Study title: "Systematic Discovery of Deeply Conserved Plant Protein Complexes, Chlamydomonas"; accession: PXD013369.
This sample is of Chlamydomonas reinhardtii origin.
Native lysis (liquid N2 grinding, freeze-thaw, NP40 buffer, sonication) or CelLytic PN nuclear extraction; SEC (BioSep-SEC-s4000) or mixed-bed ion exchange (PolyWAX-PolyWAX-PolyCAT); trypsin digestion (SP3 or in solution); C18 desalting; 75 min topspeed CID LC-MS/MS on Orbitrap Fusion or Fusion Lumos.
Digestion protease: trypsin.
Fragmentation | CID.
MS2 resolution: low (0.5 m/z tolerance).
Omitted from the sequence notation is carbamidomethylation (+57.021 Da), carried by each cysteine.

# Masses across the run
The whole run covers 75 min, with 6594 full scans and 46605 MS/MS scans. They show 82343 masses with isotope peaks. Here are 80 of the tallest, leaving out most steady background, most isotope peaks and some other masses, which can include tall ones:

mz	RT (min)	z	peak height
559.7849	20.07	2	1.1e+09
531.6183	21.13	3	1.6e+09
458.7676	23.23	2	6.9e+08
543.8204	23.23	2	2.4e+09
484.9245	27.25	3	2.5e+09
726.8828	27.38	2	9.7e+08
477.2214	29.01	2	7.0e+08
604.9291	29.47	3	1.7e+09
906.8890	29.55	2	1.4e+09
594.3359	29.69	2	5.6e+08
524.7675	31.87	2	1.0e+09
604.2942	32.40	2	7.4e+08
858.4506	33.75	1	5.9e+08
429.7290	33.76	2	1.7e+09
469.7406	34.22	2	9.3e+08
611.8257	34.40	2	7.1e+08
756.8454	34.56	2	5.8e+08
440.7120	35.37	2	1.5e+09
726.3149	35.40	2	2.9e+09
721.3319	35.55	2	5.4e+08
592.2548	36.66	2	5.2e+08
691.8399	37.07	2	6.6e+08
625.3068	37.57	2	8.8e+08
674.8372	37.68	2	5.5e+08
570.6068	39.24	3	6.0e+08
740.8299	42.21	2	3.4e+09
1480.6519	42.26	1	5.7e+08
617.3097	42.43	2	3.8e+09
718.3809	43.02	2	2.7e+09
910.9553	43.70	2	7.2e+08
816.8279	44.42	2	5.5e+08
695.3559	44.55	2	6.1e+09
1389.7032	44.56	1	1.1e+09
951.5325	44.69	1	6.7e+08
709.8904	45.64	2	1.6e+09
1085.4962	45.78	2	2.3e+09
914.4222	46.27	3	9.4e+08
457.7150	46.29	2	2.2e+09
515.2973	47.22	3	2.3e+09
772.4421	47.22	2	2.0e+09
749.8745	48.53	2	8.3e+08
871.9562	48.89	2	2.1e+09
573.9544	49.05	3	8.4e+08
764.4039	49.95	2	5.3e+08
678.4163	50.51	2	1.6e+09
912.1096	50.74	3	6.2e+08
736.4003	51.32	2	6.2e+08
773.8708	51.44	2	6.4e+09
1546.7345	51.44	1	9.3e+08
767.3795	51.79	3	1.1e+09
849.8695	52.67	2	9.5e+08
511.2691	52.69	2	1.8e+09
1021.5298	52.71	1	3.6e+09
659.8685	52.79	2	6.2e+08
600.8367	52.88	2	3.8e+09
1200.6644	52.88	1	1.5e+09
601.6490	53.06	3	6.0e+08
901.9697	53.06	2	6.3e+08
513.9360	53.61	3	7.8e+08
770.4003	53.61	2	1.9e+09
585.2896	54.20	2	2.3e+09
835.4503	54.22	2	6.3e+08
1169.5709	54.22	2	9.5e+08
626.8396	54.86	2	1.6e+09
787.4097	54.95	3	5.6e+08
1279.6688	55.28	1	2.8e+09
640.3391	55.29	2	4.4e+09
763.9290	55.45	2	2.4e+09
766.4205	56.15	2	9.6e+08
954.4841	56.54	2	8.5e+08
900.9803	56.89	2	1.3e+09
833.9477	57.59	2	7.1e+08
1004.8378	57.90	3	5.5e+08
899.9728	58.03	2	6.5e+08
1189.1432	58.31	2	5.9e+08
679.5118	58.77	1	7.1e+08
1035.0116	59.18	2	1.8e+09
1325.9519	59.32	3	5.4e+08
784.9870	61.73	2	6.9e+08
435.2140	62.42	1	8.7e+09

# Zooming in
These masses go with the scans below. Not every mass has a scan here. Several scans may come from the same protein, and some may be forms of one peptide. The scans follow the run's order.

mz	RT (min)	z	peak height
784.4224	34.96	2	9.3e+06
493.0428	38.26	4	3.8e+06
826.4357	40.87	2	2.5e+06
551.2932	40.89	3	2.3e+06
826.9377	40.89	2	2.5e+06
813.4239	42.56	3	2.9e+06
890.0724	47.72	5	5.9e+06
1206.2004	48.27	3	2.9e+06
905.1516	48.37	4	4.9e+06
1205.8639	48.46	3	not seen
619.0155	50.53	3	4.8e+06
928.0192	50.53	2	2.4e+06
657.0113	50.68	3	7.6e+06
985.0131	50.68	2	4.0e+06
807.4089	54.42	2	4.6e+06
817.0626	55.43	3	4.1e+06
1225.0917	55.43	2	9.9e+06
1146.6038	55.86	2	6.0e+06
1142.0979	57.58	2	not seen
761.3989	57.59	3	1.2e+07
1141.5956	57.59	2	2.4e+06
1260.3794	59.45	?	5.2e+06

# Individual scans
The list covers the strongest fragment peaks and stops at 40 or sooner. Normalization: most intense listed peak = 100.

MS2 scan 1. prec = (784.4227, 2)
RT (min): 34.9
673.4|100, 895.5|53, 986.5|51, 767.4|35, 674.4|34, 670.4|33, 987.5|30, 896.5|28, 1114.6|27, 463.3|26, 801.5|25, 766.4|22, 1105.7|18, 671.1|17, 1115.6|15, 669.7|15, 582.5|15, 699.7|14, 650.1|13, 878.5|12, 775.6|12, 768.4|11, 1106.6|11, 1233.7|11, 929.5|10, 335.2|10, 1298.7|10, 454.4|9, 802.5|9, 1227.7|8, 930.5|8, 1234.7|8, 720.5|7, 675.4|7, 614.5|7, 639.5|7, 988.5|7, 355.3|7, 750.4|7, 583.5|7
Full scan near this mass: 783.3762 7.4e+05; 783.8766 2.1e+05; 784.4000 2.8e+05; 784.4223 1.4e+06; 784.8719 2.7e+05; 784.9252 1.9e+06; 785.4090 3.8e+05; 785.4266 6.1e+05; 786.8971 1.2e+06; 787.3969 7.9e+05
Match: VAVALQGQQPLGACR
Probability: 99%
Source protein: COP-II coat subunit (CHLRE_01g035850v5, A0A2K3E722)
Fragment assignments: y2 at 335.2 | b5 at 454.4 | y4 at 463.3 | b6 at 582.5 | b6 M+1 at 583.5 | y11²⁺ at 614.5 | b7 at 639.5 | y12²⁺ at 650.1 | y6 at 673.4 | y6 M+1 at 674.4 | y13²⁺ at 699.7 | b8-NH3 at 750.4 | b8 at 767.4 | b8 M+1 at 768.4 | precursor-H2O²⁺ at 775.6 | y7 at 801.5 | y7 M+1 at 802.5 | b9-NH3 at 878.5 | b9 at 895.5 | b9 M+1 at 896.5 | y8 at 929.5 | y9 at 986.5 | y9 M+1 at 987.5 | b11 at 1105.7 | b11 M+1 at 1106.6 | y10 at 1114.6 | y10 M+1 at 1115.6 | y11 at 1227.7 | b13 at 1233.7 | b13 M+1 at 1234.7 | y12 at 1298.7

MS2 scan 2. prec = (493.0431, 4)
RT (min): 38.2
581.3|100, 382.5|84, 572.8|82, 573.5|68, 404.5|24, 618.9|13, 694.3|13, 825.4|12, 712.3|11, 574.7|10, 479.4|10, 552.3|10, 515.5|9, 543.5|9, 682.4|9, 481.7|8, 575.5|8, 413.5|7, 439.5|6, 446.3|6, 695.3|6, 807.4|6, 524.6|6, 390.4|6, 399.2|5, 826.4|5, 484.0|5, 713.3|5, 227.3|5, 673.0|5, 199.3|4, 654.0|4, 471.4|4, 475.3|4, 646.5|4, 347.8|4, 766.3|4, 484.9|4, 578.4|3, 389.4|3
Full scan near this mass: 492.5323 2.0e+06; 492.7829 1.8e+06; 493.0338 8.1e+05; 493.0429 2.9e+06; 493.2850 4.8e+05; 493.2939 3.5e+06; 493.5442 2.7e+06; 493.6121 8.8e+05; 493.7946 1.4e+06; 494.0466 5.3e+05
Match: VHAFVASLPAVGVHALKPR
Probability: 90%
Source protein: COP-II coat subunit (CHLRE_01g035850v5, A0A2K3E722)
Fragment assignments: y11³⁺ at 382.5 | b8²⁺ at 413.5 | y10²⁺ at 524.6 | y11²⁺ at 572.8 | y13²⁺ at 673.0 | b7-H2O at 694.3 | b7-H2O M+1 at 695.3 | b7 at 712.3 | b7 M+1 at 713.3 | b8-H2O at 807.4 | b8 at 825.4 | b8 M+1 at 826.4

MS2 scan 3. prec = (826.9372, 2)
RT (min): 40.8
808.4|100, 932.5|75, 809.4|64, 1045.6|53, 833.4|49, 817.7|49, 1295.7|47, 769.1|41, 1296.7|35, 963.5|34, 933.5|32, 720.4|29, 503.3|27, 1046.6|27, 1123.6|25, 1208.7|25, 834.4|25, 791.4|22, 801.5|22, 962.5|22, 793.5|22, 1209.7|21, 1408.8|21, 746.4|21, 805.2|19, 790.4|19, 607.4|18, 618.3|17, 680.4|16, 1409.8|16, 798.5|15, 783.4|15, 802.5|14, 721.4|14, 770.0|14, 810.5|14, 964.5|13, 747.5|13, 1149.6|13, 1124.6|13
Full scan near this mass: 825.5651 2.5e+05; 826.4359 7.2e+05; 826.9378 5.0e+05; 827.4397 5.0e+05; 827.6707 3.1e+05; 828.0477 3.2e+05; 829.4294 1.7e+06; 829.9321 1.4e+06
Match: DKLSYLVSQDNTLR picked at isotope +1
Probability: 99%
Source protein: COP-II coat subunit (CHLRE_01g035850v5, A0A2K3E722)
Fragment assignments: y4 at 503.3 | b5 at 607.4 | y5 at 618.3 | b6 at 720.4 | b6 M+1 at 721.4 | y6 at 746.4 | y13²⁺ at 769.1 | b7-H2O at 801.5 | precursor-H2O²⁺ at 817.7 | y7 at 833.4 | y7 M+1 at 834.4 | y8 at 932.5 | y8 M+1 at 933.5 | y9 at 1045.6 | y9 M+1 at 1046.6 | b10 at 1149.6 | y10 at 1208.7 | y10 M+1 at 1209.7 | y11 at 1295.7 | y11 M+1 at 1296.7 | y12 at 1408.8 | y12 M+1 at 1409.8

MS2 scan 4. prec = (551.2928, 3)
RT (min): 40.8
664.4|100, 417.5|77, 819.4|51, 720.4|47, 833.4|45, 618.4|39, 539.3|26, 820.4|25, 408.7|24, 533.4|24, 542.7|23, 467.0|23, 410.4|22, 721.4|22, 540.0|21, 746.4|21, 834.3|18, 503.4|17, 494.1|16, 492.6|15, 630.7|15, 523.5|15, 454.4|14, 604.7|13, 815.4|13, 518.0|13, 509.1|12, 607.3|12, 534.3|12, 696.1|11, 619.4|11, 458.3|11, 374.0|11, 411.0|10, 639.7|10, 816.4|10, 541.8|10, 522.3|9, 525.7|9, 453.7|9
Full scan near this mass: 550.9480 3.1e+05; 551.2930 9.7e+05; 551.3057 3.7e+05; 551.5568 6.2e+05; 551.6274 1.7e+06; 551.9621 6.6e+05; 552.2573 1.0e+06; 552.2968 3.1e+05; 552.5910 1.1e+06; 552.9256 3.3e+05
Match: DKLSYLVSQDNTLR
Probability: 99%
Source protein: COP-II coat subunit (CHLRE_01g035850v5, A0A2K3E722)
Fragment assignments: b7²⁺ at 410.4 | y7²⁺ at 417.5 | b8²⁺ at 453.7 | y8²⁺ at 467.0 | y4 at 503.4 | b9²⁺ at 518.0 | y9²⁺ at 523.5 | b5 at 607.3 | y5 at 618.4 | y5 M+1 at 619.4 | b6 at 720.4 | b6 M+1 at 721.4 | y6 at 746.4 | b7 at 819.4 | b7 M+1 at 820.4 | y7 at 833.4 | y7 M+1 at 834.3

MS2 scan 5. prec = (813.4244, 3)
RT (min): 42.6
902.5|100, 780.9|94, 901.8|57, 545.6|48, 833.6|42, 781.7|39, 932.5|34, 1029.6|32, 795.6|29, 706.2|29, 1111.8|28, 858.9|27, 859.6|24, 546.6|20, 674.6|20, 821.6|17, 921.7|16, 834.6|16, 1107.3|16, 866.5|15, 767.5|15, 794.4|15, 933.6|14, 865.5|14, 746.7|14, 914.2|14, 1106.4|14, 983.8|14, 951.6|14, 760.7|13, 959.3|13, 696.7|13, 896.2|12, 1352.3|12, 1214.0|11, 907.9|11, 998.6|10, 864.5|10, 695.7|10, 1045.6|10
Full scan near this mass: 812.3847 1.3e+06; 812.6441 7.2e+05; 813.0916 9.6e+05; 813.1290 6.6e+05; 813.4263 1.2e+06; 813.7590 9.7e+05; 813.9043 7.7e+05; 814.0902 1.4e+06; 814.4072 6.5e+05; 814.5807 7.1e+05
Match: EATGLGEKDKLSYLVSQDNTLR picked at isotope +1
Probability: 90%
Source protein: COP-II coat subunit (CHLRE_01g035850v5, A0A2K3E722)
Fragment assignments: y20³⁺ or y6 at 746.7 | y7 at 833.6 | y7 M+1 at 834.6 | b17-H2O²⁺ at 901.8 | y8 at 932.5 | y8 M+1 at 933.6 | b18-H2O²⁺ at 959.3 | y17²⁺ at 983.8 | b10 at 1029.6 | y9 at 1045.6

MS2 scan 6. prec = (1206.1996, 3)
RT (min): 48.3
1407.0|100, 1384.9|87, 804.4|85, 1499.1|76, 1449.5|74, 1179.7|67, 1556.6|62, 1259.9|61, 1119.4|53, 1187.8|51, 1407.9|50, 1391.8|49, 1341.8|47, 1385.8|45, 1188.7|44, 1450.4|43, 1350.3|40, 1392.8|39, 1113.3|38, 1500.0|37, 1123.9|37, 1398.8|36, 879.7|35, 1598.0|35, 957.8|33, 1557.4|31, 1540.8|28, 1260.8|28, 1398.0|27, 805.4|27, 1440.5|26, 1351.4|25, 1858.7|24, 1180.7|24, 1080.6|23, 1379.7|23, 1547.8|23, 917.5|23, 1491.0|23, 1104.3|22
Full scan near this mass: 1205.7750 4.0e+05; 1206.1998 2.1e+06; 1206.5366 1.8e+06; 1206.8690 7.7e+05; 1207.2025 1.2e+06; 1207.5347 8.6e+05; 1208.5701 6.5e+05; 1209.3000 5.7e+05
Match: CSSGLDVESYSGHCYRPPATPDVYLPAVDCDK picked at isotope +1
Probability: 99%
Source protein: COP-II coat subunit (CHLRE_01g035850v5, A0A2K3E722)
Fragment assignments: y7 at 804.4 | y7 M+1 at 805.4 | y16²⁺ at 879.7 | y8 at 917.5 | y17²⁺ at 957.8 | y9 at 1080.6 | b20²⁺ at 1113.3 | y19²⁺ at 1119.4 | y30³⁺ at 1123.9 | y10 at 1179.7 | y10 M+1 at 1180.7 | y20²⁺ at 1187.8 | y22²⁺ at 1259.9 | b24²⁺ at 1350.3 | b13 at 1379.7 | y24²⁺ at 1384.9 | y12 at 1391.8 | y12 M+1 at 1392.8 | b25²⁺ at 1407.0 | y25-H2O²⁺ or y25-NH3²⁺ at 1440.5 | y25²⁺ at 1449.5 | b27²⁺ at 1491.0 | y26²⁺ at 1499.1 | y27²⁺ at 1556.6 | b29²⁺ at 1598.0 | b16 at 1858.7

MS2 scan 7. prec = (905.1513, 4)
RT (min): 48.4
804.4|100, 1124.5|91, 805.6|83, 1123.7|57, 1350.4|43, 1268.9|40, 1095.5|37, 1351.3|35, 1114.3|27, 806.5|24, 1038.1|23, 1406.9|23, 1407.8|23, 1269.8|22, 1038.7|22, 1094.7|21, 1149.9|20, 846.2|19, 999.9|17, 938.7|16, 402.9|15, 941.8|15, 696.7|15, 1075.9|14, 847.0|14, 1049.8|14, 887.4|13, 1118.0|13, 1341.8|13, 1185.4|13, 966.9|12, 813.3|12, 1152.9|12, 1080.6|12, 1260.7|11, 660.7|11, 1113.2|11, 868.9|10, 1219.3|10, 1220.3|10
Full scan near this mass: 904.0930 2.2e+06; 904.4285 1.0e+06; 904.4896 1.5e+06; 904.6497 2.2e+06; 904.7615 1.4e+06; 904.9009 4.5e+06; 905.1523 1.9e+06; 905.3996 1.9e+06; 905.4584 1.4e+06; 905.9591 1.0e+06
Match: CSSGLDVESYSGHCYRPPATPDVYLPAVDCDK picked at isotope +2
Probability: 90%
Source protein: COP-II coat subunit (CHLRE_01g035850v5, A0A2K3E722)
Fragment assignments: y7²⁺ at 402.9 | y7 at 804.4 | b22³⁺ at 813.3 | b23³⁺ at 846.2 | y27³⁺ at 1038.1 | y9 at 1080.6 | y29³⁺ at 1094.7 | b20²⁺ at 1113.2 | y30³⁺ at 1123.7 | b11 at 1185.4 | b22²⁺ at 1219.3 | b23²⁺ at 1268.9 | b24²⁺ at 1350.4 | b25²⁺ at 1406.9

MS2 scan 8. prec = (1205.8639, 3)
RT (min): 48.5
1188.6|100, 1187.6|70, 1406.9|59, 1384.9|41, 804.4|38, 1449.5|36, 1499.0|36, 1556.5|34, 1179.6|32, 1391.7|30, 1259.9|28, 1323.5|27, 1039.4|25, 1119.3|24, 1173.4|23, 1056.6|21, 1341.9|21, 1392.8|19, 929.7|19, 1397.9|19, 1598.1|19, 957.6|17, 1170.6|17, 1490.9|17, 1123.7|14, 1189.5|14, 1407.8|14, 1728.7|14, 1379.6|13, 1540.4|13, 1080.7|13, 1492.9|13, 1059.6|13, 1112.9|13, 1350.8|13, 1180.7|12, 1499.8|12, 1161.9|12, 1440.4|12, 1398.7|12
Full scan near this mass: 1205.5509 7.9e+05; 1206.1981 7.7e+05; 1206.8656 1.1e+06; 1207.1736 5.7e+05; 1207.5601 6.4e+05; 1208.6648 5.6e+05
Match: CSSGLDVESYSGHCYRPPATPDVYLPAVDCDK
Probability: 99%
Source protein: COP-II coat subunit (CHLRE_01g035850v5, A0A2K3E722)
Fragment assignments: y7 at 804.4 | y17²⁺ at 957.6 | y18²⁺ at 1039.4 | y9 at 1080.7 | b20²⁺ at 1112.9 | y19²⁺ at 1119.3 | y30³⁺ at 1123.7 | b21²⁺ at 1161.9 | y10 at 1179.6 | y10 M+1 at 1180.7 | y20²⁺ at 1187.6 | y22²⁺ or b23-H2O²⁺ at 1259.9 | b13 at 1379.6 | y24²⁺ at 1384.9 | y12 at 1391.7 | y12 M+1 at 1392.8 | b25²⁺ at 1406.9 | y25-H2O²⁺ at 1440.4 | y25²⁺ at 1449.5 | b27²⁺ at 1490.9 | y13 at 1492.9 | y26²⁺ at 1499.0 | b28²⁺ at 1540.4 | y27²⁺ at 1556.5 | b29²⁺ at 1598.1 | y31²⁺ at 1728.7

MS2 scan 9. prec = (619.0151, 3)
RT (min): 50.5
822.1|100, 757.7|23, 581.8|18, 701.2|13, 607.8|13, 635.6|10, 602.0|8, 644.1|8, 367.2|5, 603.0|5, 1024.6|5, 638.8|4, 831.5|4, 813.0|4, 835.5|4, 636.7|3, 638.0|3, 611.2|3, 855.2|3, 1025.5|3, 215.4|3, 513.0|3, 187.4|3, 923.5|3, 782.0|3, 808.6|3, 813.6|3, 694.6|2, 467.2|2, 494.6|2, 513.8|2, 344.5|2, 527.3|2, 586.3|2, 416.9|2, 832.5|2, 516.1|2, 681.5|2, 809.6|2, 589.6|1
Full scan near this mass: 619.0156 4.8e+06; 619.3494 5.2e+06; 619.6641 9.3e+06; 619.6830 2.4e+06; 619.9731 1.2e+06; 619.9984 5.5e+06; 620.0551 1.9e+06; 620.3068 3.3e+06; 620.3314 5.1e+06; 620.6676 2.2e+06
Match: VHTLALPVTDNISTVFK
Probability: 99%
Source protein: COP-II coat subunit (CHLRE_01g035850v5, A0A2K3E722)
Fragment assignments: y9²⁺ at 513.0 | y11²⁺ at 611.2 | b6 at 635.6 | b6 M+1 at 636.7 | b12²⁺ at 638.0 | y7 at 808.6 | y7 M+1 at 809.6 | b8 at 831.5 | b8 M+1 at 832.5 | b16²⁺ at 855.2 | y8 at 923.5 | y9 at 1024.6 | y9 M+1 at 1025.5

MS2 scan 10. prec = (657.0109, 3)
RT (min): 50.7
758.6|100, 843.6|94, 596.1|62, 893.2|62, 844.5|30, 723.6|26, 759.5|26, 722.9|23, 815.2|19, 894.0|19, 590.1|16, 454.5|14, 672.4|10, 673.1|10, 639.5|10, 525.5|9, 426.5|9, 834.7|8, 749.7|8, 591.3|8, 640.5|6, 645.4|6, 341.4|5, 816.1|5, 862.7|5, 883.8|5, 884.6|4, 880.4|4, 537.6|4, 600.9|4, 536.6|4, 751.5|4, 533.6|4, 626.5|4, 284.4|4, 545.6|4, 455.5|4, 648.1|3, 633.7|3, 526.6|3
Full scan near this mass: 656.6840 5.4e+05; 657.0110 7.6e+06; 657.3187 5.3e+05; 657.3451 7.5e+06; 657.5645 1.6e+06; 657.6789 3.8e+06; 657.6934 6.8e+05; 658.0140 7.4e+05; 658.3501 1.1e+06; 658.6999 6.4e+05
Match: ALVGIATYDSAVHFYSVR
Probability: 90%
Source protein: COP-II coat subunit (CHLRE_01g035850v5, A0A2K3E722)
Fragment assignments: b3 at 284.4 | b4 at 341.4 | a5 at 426.5 | b5 at 454.5 | b5 M+1 at 455.5 | b6 at 525.5 | b6 M+1 at 526.6 | y9²⁺ at 533.6 | y16³⁺ at 596.1 | b7 at 626.5 | y11²⁺ at 672.4 | y12²⁺ at 722.9 | y13²⁺ at 758.6 | y14²⁺ at 815.2 | y15-H2O²⁺ at 834.7 | y15²⁺ at 843.6 | y16²⁺ at 893.2

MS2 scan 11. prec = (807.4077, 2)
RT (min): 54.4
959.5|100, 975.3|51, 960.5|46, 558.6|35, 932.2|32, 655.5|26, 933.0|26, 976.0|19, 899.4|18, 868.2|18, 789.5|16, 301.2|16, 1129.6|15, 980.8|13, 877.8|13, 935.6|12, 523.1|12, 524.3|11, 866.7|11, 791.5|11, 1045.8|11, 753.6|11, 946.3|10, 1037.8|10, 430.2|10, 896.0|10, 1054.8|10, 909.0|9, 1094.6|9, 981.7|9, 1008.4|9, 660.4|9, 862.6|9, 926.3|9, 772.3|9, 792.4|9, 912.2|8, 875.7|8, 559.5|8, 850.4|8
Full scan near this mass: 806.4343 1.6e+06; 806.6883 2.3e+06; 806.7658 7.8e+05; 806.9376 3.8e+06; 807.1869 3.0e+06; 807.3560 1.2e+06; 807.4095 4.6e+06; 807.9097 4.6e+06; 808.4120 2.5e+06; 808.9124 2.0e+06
Match: ELLEGLPAMWANNR
Probability: 90%
Source protein: COP-II coat subunit (CHLRE_01g035850v5, A0A2K3E722)
Fragment assignments: b6 at 655.5 | y5 at 660.4 | y6 at 791.5 | y7 at 862.6 | y8 at 959.5 | y8 M+1 at 960.5 | y10 at 1129.6

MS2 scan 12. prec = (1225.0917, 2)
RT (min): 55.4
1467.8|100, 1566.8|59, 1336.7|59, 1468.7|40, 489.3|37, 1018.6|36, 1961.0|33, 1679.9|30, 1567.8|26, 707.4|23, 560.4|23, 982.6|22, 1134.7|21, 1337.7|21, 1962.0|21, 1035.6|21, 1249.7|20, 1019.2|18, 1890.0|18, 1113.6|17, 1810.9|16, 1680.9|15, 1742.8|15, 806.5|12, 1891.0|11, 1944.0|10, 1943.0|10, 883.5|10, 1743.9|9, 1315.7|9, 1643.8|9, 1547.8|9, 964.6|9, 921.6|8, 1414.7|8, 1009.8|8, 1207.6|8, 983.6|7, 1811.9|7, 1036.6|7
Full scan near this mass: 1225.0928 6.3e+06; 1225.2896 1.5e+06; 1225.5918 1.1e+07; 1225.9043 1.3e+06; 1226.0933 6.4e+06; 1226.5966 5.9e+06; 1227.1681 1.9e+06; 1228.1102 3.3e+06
Match: SPSAAPQMLVMSDVNDVFAPTSGK
Probability: 99%
Source protein: COP-II coat subunit (CHLRE_01g035850v5, A0A2K3E722)
Fragment assignments: y5 at 489.3 | y6 at 560.4 | y7 at 707.4 | y8 at 806.5 | b9 at 883.5 | y9 at 921.6 | b10-H2O at 964.6 | b10 at 982.6 | b10 M+1 at 983.6 | y19-H2O²⁺ at 1009.8 | y19²⁺ or y10-NH3 at 1018.6 | y10 at 1035.6 | y10 M+1 at 1036.6 | b11 at 1113.6 | y11 at 1134.7 | y12 at 1249.7 | b13 at 1315.7 | y13 at 1336.7 | y13 M+1 at 1337.7 | b14 at 1414.7 | y14 at 1467.8 | y14 M+1 at 1468.7 | y15 at 1566.8 | y15 M+1 at 1567.8 | b16 at 1643.8 | y16 at 1679.9 | y16 M+1 at 1680.9 | b17 at 1742.8 | b17 M+1 at 1743.9 | y17 at 1810.9 | y17 M+1 at 1811.9 | b18 at 1890.0 | b18 M+1 at 1891.0 | b19-H2O at 1943.0 | b19 at 1961.0 | b19 M+1 at 1962.0

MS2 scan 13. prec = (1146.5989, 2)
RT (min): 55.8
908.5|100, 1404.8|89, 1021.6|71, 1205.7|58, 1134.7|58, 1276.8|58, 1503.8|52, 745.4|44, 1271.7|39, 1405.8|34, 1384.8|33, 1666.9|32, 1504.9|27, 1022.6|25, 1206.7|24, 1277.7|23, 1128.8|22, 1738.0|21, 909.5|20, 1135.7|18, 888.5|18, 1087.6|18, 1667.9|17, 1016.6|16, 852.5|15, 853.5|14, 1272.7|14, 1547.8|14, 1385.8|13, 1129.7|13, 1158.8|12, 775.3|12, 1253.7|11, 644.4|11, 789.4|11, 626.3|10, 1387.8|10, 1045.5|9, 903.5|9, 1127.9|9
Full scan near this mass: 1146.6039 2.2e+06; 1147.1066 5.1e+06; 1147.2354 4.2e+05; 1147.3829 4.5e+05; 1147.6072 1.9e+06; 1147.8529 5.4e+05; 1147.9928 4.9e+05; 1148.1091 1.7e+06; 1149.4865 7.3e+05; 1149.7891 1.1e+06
Match: LPAGSEAYVQAALLYTNVAGQR
Probability: 99%
Source protein: COP-II coat subunit (CHLRE_01g035850v5, A0A2K3E722)
Fragment assignments: b7 at 626.3 | y6 at 644.4 | y7 at 745.4 | b8 at 789.4 | b9 at 888.5 | y8 at 908.5 | y8 M+1 at 909.5 | b10 at 1016.6 | y9 at 1021.6 | y9 M+1 at 1022.6 | b11 at 1087.6 | y10 at 1134.7 | y10 M+1 at 1135.7 | b12 at 1158.8 | y11 at 1205.7 | y11 M+1 at 1206.7 | b13-H2O at 1253.7 | b13 at 1271.7 | b13 M+1 at 1272.7 | y12 at 1276.8 | y12 M+1 at 1277.7 | b14 at 1384.8 | b14 M+1 at 1385.8 | y13-NH3 at 1387.8 | y13 at 1404.8 | y13 M+1 at 1405.8 | y14 at 1503.8 | y14 M+1 at 1504.9 | b15 at 1547.8 | y15 at 1666.9 | y15 M+1 at 1667.9 | y16 at 1738.0

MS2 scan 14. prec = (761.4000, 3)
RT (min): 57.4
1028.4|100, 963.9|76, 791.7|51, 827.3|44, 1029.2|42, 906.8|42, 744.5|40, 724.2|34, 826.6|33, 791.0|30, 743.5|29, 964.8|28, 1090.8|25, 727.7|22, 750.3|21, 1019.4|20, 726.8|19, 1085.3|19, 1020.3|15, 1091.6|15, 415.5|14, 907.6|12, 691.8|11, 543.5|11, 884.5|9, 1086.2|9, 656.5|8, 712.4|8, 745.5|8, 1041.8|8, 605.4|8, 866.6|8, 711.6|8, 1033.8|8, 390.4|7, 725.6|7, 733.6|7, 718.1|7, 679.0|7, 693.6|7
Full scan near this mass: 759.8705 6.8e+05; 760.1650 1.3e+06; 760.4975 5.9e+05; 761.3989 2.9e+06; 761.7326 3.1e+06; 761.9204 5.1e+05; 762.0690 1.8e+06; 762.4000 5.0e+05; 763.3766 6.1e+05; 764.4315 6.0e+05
Match: INENCAGAAIEAAIDLLKPGGGK
Probability: 99%
Source protein: COP-II coat subunit (CHLRE_01g035850v5, A0A2K3E722)
Fragment assignments: y5 at 415.5 | y6 at 543.5 | y7 at 656.5 | y14²⁺ at 691.8 | y22³⁺ at 724.2 | y17²⁺ at 791.0 | y18²⁺ at 826.6 | y9-H2O at 866.6 | y9 or b9-NH3 at 884.5 | y19²⁺ at 906.8 | y20²⁺ at 963.9 | y21-H2O²⁺ at 1019.4 | y21²⁺ at 1028.4 | y22²⁺ at 1085.3

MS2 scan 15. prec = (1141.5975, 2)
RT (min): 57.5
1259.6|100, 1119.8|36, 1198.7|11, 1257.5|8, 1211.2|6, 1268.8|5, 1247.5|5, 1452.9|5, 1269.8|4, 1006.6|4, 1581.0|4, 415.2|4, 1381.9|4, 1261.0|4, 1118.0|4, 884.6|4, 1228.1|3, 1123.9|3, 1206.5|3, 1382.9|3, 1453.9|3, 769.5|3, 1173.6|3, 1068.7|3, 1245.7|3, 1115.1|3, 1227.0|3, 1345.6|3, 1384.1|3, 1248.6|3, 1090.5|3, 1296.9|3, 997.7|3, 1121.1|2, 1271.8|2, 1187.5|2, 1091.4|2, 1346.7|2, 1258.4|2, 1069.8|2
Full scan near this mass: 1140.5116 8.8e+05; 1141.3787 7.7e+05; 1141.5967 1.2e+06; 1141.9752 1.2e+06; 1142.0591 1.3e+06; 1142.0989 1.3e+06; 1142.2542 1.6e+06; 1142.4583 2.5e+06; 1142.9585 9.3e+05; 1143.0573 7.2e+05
Match: INENCAGAAIEAAIDLLKPGGGK
Probability: 90%
Source protein: COP-II coat subunit (CHLRE_01g035850v5, A0A2K3E722)
Fragment assignments: y5 at 415.2 | y8 at 769.5 | y9 at 884.6 | y10 at 997.7 | y11 at 1068.7 | y11 M+1 at 1069.8 | a13 at 1257.5 | y13 at 1268.8 | y13 M+1 at 1269.8 | y14 at 1381.9 | y14 M+1 at 1382.9 | y15 at 1452.9 | y15 M+1 at 1453.9 | y17 at 1581.0

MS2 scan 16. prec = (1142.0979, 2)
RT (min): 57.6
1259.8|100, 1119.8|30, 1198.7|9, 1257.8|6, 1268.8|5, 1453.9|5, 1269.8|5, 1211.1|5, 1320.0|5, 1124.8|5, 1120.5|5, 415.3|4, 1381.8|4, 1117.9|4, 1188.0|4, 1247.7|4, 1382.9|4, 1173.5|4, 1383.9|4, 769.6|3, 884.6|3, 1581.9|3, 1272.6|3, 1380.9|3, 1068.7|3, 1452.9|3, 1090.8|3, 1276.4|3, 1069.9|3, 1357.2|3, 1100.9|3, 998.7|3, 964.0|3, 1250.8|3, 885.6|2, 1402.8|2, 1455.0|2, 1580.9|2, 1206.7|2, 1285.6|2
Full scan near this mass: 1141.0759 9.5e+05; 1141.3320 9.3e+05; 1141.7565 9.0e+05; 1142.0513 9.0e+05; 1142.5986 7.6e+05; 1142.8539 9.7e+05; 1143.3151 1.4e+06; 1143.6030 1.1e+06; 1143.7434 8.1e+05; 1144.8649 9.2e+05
Match: INENCAGAAIEAAIDLLKPGGGK picked at isotope +1
Probability: 90%
Source protein: COP-II coat subunit (CHLRE_01g035850v5, A0A2K3E722)
Fragment assignments: y5 at 415.3 | y8 at 769.6 | y9 at 884.6 | y9 M+1 at 885.6 | y11 at 1068.7 | y13-H2O at 1250.8 | y13 at 1268.8 | y13 M+1 at 1269.8 | b13 at 1285.6 | y14 at 1381.8 | y14 M+1 at 1382.9 | y15 at 1452.9 | y17 at 1580.9

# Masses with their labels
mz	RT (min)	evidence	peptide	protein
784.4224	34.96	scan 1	VAVALQGQQPLGACR	COP-II coat subunit (A0A2K3E722)
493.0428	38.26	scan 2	VHAFVASLPAVGVHALKPR	COP-II coat subunit (A0A2K3E722)
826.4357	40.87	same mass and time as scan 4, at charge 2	DKLSYLVSQDNTLR	COP-II coat subunit (A0A2K3E722)
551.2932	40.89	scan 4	DKLSYLVSQDNTLR	COP-II coat subunit (A0A2K3E722)
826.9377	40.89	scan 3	DKLSYLVSQDNTLR picked at isotope +1	COP-II coat subunit (A0A2K3E722)
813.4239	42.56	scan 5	EATGLGEKDKLSYLVSQDNTLR picked at isotope +1	COP-II coat subunit (A0A2K3E722)
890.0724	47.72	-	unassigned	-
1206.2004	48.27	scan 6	CSSGLDVESYSGHCYRPPATPDVYLPAVDCDK picked at isotope +1	COP-II coat subunit (A0A2K3E722)
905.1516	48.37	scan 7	CSSGLDVESYSGHCYRPPATPDVYLPAVDCDK picked at isotope +2	COP-II coat subunit (A0A2K3E722)
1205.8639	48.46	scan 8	CSSGLDVESYSGHCYRPPATPDVYLPAVDCDK	COP-II coat subunit (A0A2K3E722)
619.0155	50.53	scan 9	VHTLALPVTDNISTVFK	COP-II coat subunit (A0A2K3E722)
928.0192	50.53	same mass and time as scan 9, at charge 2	VHTLALPVTDNISTVFK	COP-II coat subunit (A0A2K3E722)
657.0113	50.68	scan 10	ALVGIATYDSAVHFYSVR	COP-II coat subunit (A0A2K3E722)
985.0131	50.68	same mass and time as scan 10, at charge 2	ALVGIATYDSAVHFYSVR	COP-II coat subunit (A0A2K3E722)
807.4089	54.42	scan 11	ELLEGLPAMWANNR	COP-II coat subunit (A0A2K3E722)
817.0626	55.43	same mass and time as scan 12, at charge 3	SPSAAPQMLVMSDVNDVFAPTSGK	COP-II coat subunit (A0A2K3E722)
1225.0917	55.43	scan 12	SPSAAPQMLVMSDVNDVFAPTSGK	COP-II coat subunit (A0A2K3E722)
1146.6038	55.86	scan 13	LPAGSEAYVQAALLYTNVAGQR	COP-II coat subunit (A0A2K3E722)
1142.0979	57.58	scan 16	INENCAGAAIEAAIDLLKPGGGK picked at isotope +1	COP-II coat subunit (A0A2K3E722)
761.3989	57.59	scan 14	INENCAGAAIEAAIDLLKPGGGK	COP-II coat subunit (A0A2K3E722)
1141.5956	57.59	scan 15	INENCAGAAIEAAIDLLKPGGGK	COP-II coat subunit (A0A2K3E722)
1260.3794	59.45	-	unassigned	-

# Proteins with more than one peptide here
- Scans 1, 2, 3, 4, 5, 6, 7, 8, 9, 10, 11, 12, 13, 14, 15 and 16: 11 peptides of COP-II coat subunit (CHLRE_01g035850v5, A0A2K3E722). These scans cover residues 516-557, 571-648, 724-755, 767-788, 792-808 and 823-837 of its 1071 residues.